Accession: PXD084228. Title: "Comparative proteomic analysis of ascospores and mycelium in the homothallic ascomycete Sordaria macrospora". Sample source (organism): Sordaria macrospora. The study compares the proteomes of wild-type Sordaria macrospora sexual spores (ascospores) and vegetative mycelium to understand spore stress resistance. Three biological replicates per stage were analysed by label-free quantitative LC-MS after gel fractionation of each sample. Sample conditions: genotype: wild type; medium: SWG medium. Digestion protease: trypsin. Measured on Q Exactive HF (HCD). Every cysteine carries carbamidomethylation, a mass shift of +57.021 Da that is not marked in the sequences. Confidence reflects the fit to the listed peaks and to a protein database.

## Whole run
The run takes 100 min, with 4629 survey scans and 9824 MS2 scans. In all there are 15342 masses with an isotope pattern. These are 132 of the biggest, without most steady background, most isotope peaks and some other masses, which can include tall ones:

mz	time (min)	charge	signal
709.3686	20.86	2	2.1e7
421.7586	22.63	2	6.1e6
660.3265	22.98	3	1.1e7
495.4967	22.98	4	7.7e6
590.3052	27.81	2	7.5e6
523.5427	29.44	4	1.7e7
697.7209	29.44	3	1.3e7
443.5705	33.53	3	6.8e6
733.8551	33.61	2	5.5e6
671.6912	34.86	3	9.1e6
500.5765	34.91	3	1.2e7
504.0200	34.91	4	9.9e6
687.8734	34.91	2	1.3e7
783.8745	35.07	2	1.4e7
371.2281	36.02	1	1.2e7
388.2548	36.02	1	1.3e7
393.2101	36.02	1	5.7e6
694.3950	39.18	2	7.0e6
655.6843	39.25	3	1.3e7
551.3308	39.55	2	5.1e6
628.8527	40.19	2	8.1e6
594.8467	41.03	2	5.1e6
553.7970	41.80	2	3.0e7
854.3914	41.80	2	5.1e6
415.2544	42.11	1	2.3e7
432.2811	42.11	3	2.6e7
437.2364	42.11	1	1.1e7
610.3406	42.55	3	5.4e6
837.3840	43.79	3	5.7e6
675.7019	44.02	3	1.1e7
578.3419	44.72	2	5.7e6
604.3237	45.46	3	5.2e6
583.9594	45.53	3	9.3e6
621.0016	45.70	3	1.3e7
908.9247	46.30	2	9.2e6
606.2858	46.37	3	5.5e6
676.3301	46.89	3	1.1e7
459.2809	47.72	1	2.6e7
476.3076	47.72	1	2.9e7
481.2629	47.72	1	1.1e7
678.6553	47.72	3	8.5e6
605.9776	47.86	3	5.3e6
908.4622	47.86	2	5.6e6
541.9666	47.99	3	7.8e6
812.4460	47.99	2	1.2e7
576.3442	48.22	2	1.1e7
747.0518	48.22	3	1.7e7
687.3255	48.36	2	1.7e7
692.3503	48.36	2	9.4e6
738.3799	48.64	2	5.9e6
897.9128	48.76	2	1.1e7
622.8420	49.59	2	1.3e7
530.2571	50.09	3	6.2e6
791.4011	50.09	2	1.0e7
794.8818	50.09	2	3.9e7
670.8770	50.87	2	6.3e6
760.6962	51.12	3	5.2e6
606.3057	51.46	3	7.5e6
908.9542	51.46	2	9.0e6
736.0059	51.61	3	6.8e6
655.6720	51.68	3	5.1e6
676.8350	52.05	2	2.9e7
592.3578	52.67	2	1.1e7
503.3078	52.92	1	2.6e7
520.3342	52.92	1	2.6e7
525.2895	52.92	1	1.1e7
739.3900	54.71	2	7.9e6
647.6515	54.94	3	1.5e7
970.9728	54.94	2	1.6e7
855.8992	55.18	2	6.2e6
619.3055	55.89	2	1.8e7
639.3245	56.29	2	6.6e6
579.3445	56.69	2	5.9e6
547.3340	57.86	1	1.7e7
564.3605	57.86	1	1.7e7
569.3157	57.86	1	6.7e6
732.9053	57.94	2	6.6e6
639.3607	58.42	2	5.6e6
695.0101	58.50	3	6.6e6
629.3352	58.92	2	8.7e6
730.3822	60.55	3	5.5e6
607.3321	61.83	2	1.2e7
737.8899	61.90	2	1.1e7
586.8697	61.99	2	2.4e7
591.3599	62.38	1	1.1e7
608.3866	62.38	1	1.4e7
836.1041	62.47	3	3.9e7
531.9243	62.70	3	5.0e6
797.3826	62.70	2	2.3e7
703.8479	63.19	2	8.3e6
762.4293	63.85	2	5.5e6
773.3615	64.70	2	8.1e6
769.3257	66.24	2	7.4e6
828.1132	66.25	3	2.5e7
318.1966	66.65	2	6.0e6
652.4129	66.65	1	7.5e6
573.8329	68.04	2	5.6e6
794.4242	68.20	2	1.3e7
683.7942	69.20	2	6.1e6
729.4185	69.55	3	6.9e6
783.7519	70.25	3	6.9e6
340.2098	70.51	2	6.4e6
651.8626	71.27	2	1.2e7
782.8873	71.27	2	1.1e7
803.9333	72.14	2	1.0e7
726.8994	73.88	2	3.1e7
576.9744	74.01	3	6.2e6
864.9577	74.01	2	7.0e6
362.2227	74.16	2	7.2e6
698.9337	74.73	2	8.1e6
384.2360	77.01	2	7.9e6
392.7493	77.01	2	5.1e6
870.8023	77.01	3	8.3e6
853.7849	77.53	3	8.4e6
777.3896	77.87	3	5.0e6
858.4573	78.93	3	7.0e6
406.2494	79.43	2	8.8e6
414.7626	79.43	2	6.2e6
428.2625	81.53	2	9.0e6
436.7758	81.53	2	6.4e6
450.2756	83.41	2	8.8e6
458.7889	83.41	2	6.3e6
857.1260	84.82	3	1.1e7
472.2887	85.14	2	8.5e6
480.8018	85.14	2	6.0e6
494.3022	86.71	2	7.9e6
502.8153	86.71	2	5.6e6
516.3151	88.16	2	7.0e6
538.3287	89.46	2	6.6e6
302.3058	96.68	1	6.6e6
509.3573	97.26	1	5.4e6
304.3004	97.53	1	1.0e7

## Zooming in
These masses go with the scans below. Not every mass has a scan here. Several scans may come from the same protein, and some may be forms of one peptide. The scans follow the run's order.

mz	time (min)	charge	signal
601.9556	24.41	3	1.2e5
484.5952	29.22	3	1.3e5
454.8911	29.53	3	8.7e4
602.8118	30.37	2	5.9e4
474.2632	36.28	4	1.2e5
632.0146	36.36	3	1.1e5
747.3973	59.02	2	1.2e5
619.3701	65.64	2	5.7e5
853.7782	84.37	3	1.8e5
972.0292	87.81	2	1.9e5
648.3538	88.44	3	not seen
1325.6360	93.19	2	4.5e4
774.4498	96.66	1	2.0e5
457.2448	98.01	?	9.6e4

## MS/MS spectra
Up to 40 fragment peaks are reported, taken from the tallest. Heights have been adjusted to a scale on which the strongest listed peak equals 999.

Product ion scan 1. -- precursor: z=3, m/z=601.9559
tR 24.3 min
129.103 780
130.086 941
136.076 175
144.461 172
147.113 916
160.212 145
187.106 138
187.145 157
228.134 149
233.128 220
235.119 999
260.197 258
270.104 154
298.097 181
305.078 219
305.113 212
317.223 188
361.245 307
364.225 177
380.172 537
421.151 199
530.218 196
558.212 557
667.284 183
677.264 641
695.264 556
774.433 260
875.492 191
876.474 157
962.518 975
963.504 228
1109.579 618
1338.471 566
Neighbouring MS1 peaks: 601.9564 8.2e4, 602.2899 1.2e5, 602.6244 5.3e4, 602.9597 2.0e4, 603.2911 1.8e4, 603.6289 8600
Fragment ions: 147.113 [y1+ +K], 260.197 [y2+ +L], 361.245 [y3+ +T], 774.433 [y7+], 875.492 [y8+ +T], 962.518 [y9+ +S], 1109.579 [y10+ +F], 235.119 [b2+ +HP], 558.212 [b4+ +YC], 695.264 [b5+ +H], 129.103 [y1-H2O+], 130.086 [y1-NH3+], 380.172 [b3-H2O+], 677.264 [b5-H2O+], 530.218 [a4+], 228.134 [int(NL)], 270.104 [int(CH-CO)], 298.097 [int(CH)], 421.151 [int(PYC)], 136.076 [imm Y]
Putative peptide: HPYCHFSTGNLETLK
Certainty: 99%
From: Uncharacterized protein (SMACR_12071, A0A8S8ZY69)

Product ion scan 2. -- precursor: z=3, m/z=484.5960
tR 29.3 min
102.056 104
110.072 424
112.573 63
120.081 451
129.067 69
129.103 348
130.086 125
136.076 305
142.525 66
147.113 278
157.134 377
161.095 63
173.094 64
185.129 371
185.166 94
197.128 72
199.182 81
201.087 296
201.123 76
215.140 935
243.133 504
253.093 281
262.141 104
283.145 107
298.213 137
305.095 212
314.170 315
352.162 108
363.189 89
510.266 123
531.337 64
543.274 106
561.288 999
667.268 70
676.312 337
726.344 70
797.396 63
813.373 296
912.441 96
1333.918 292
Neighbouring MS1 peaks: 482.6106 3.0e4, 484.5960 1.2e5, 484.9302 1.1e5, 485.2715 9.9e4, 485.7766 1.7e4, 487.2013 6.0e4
Fragment ions: 147.113 [y1+ +K], 262.141 [y2+ +D], 363.189 [y3+ +T], 561.288 [y5+ +PT], 676.312 [y6+ +D], 813.373 [y7+ +H], 912.441 [y8+ +V], 243.133 [b2+ +LE], 314.170 [b3+ +A], 129.103 [y1-H2O+], 130.086 [y1-NH3+], 173.094 [y3-H2O++], 543.274 [y5-H2O+], 215.140 [a2+], 157.134 [int(AL-CO)], 185.129 [int(AL)], 201.087 [int(EA)], 253.093 [int(HD)], 298.213 [int(ALL)], 352.162 [int(VHD)], 102.056 [imm E], 110.072 [imm H]
Putative peptide: LEALLVHDPTTDK
Certainty: 99%
From: Uncharacterized protein (SMACR_12071, A0A8S8ZY69)

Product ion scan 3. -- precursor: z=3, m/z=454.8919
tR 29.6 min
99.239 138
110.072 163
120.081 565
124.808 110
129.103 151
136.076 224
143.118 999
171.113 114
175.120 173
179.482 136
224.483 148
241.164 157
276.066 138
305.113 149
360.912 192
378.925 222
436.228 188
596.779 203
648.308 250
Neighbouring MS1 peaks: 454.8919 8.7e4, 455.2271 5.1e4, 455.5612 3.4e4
Fragment ions: 175.120 [y1+ +R], 436.228 [y3+ +NF], 648.308 [y5+ +PD], 596.779 [y9++], 171.113 [b2+ +GL], 143.118 [a2+], 276.066 [int(DC)], 120.081 [imm F]
Putative peptide: GLDCLRPDNFR
Certainty: 90%
From: Uncharacterized protein (SMACR_12071, A0A8S8ZY69)

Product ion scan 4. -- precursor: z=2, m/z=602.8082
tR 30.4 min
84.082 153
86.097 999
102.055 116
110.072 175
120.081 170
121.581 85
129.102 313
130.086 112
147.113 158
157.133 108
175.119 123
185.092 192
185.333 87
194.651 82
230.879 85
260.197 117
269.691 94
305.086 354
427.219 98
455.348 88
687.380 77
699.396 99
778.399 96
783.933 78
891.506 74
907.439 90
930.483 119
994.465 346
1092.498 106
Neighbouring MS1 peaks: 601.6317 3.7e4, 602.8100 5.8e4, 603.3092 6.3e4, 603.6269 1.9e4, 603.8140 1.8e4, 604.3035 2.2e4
Fragment ions: 147.113 [y1+ +K], 260.197 [y2+ +I], 778.399 [y6+], 907.439 [y7+ +E], 994.465 [y8+ +S], 427.219 [b4+], 129.102 [y1-H2O+], 130.086 [y1-NH3+], 930.483 [y8-CH4SO+], 185.092 [int(PS)], 84.082 [imm K-NH3], 86.097 [imm L/I], 102.055 [imm E]
Putative peptide: IPSELM(ox)EEIK
Certainty: 90%
From: Uncharacterized protein (SMACR_12071, A0A8S8ZY69)

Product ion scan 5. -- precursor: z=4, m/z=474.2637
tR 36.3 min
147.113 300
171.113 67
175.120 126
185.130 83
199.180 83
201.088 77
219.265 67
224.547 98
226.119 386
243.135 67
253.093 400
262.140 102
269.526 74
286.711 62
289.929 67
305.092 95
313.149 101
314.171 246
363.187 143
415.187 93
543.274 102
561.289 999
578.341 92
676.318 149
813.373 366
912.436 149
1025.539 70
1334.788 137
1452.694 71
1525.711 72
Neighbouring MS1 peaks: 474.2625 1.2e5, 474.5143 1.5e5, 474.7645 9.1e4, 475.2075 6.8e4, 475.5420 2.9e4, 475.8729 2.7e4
Relative to scan 2, the neutral mass is about 442.26 Da heavier. The peaks in common include scan 2's y1+, y2+, y3+, y5+, y6+, y7+ and y8+.
Fragment ions: 147.113 [y1+ +K], 262.140 [y2+ +D], 363.187 [y3+ +T], 561.289 [y5+ +PT], 676.318 [y6+ +D], 813.373 [y7+ +H], 912.436 [y8+ +V], 1025.539 [y9+ +L], 543.274 [y5-H2O+], 185.130 [int(AL)], 201.088 [int(EA)], 243.135 [int(LE)], 253.093 [int(HD)], 314.171 [int(LEA)]
Putative peptide: LSNKLEALLVHDPTTDK
Certainty: 99%
From: Uncharacterized protein (SMACR_12071, A0A8S8ZY69)

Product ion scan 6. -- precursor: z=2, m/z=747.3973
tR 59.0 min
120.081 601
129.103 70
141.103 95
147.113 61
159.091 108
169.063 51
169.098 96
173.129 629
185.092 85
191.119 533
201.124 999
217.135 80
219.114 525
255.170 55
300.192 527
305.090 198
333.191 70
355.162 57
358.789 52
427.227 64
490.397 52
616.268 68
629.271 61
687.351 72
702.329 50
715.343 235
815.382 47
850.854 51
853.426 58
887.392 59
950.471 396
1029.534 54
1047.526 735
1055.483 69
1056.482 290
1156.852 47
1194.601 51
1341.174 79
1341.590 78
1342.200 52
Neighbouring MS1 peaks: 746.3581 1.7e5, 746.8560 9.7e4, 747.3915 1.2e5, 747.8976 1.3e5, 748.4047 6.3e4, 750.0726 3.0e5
Fragment ions: 147.113 [y1+ +K], 333.191 [y2+ +W], 853.426 [y7+], 950.471 [y8+ +P], 1047.526 [y9+ +P], 1194.601 [y10+ +F], 201.124 [b2+ +SL], 300.192 [b3+ +V], 129.103 [y1-H2O+], 173.129 [a2+], 616.268 [int(PPGSNY)], 120.081 [imm F], 159.091 [imm W]
Putative peptide: SLVFPPGSNYVWK
Certainty: 99%
From: Uncharacterized protein (SMACR_12071, A0A8S8ZY69)

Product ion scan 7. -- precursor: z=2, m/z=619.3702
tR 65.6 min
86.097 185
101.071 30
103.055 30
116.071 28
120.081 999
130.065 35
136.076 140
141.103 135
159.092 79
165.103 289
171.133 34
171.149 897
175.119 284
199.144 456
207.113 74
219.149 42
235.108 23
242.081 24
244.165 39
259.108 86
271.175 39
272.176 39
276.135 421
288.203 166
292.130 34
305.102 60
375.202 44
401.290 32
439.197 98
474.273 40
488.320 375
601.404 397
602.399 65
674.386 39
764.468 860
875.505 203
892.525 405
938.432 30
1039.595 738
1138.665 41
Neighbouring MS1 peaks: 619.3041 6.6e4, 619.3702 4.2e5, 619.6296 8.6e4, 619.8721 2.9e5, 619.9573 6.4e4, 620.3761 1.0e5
Fragment ions: 175.119 [y1+ +R], 288.203 [y2+ +L], 401.290 [y3+ +L], 488.320 [y4+ +S], 601.404 [y5+ +I], 764.468 [y6+ +Y], 892.525 [y7+ +Q], 1039.595 [y8+ +F], 1138.665 [y9+ +V], 199.144 [b2+ +VV], 474.273 [b4+ +FQ], 271.175 [y2-NH3+], 875.505 [y7-NH3+], 171.149 [a2+], 276.135 [int(FQ)], 292.130 [int(QY)], 375.202 [int(VFQ)], 439.197 [int(FQY)], 86.097 [imm L/I], 101.071 [imm Q], 120.081 [imm F], 136.076 [imm Y]
Putative peptide: VVFQYISLLR
Certainty: 99%
From: Uncharacterized protein (SMACR_12071, A0A8S8ZY69)

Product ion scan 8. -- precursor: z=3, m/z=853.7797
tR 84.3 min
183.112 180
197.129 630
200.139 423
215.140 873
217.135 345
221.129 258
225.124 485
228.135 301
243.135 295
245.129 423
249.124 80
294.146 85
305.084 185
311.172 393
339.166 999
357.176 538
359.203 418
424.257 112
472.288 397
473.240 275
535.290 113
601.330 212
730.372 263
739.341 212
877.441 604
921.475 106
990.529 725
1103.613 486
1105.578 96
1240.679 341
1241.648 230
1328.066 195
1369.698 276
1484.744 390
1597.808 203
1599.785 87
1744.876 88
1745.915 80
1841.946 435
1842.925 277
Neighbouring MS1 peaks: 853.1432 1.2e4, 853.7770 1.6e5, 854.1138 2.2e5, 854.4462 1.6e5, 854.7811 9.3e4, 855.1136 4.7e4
Fragment ions: 359.203 [y3+ +PSR], 472.288 [y4+ +L], 601.330 [y5+ +E], 730.372 [y6+ +E], 877.441 [y7+ +F], 990.529 [y8+ +L], 1103.613 [y9+ +L], 1240.679 [y10+ +H], 1369.698 [y11+ +E], 1484.744 [y12+ +D], 1597.808 [y13+ +L], 1744.876 [y14+ +F], 1841.946 [y15+ +P], 921.475 [y15++], 243.135 [b2+ +EL], 357.176 [b3+ +N], 245.129 [y2-NH3+], 228.135 [y4-NH3++], 225.124 [b2-H2O+], 339.166 [b3-H2O+], 215.140 [a2+], 221.129 [int(TF-CO)], 249.124 [int(TF)], 473.240 [int(PFLD)], 739.341 [int(PFLDEH)]
Putative peptide: ELNITFPFLDEHLLFEELPSR
Certainty: 99%
From: Uncharacterized protein (SMACR_12071, A0A8S8ZY69)

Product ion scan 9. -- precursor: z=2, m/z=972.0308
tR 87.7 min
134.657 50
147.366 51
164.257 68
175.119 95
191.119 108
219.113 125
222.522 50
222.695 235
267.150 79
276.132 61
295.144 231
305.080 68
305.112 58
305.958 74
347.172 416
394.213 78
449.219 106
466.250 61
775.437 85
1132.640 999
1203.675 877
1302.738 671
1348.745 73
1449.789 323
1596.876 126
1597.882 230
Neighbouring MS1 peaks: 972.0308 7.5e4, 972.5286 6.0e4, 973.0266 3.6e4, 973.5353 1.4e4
Fragment ions: 175.119 [y1+ +R], 775.437 [y7+], 1132.640 [y10+ +PLF], 1203.675 [y11+ +A], 1302.738 [y12+ +V], 1596.876 [y14+ +FF], 219.113 [b2+ +FA], 347.172 [b3+ +Q], 191.119 [a2+], 267.150 [int(FF-CO)], 295.144 [int(FF)], 394.213 [int(FFV)], 1597.882 [y14+ 13C]
Putative peptide: FAQFFVAPLFLASTLDR
Certainty: 99%
From: Uncharacterized protein (SMACR_12071, A0A8S8ZY69)

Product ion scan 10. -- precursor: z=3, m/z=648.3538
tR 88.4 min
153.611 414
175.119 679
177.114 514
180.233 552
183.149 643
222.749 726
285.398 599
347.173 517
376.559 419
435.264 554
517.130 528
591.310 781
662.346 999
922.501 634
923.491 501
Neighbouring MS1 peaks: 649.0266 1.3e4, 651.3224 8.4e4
Fragment ions: 175.119 [y1+ +R], 591.310 [y5+], 662.346 [y6+ +A], 922.501 [y8+ +FL], 347.173 [b3+ +FAQ]
Putative peptide: FAQFFVAPLFLASTLDR
Certainty: 90%
From: Uncharacterized protein (SMACR_12071, A0A8S8ZY69)

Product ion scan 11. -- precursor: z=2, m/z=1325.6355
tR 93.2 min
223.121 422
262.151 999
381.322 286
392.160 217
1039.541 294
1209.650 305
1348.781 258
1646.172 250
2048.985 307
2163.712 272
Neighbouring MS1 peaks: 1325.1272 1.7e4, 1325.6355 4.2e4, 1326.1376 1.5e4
Fragment ions: 262.151 [y2+ +SR], 1039.541 [y9+], 1209.650 [y11+ +GL]
Putative peptide: DALEEFSYDADLAGLSYLVSLDSR as its M+1 isotope
Certainty: 60%
From: Uncharacterized protein (SMACR_12071, A0A8S8ZY69), if the peptide is right

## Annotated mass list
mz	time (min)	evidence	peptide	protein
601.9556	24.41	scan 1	HPYCHFSTGNLETLK	Uncharacterized protein (A0A8S8ZY69)
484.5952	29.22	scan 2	LEALLVHDPTTDK	Uncharacterized protein (A0A8S8ZY69)
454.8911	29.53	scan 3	GLDCLRPDNFR	Uncharacterized protein (A0A8S8ZY69)
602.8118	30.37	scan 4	IPSELM(ox)EEIK	Uncharacterized protein (A0A8S8ZY69)
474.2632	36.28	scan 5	LSNKLEALLVHDPTTDK	Uncharacterized protein (A0A8S8ZY69)
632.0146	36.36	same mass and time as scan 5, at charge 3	LSNKLEALLVHDPTTDK	Uncharacterized protein (A0A8S8ZY69)
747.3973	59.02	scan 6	SLVFPPGSNYVWK	Uncharacterized protein (A0A8S8ZY69)
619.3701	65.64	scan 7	VVFQYISLLR	Uncharacterized protein (A0A8S8ZY69)
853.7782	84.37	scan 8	ELNITFPFLDEHLLFEELPSR	Uncharacterized protein (A0A8S8ZY69)
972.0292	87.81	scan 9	FAQFFVAPLFLASTLDR	Uncharacterized protein (A0A8S8ZY69)
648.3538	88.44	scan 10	FAQFFVAPLFLASTLDR	Uncharacterized protein (A0A8S8ZY69)
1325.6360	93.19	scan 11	DALEEFSYDADLAGLSYLVSLDSR as its M+1 isotope (uncertain)	Uncharacterized protein (A0A8S8ZY69), if the peptide is right
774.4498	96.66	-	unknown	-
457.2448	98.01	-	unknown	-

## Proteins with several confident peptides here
- Scans 1, 2, 3, 4, 5, 6, 7, 8, 9 and 10: 9 peptides of Uncharacterized protein (SMACR_12071, A0A8S8ZY69). These scans cover residues 233-249, 343-359, 391-405, 491-511, 573-582, 648-658, 686-695 and 952-964 of its 1278 residues. Scan 11 may belong here too.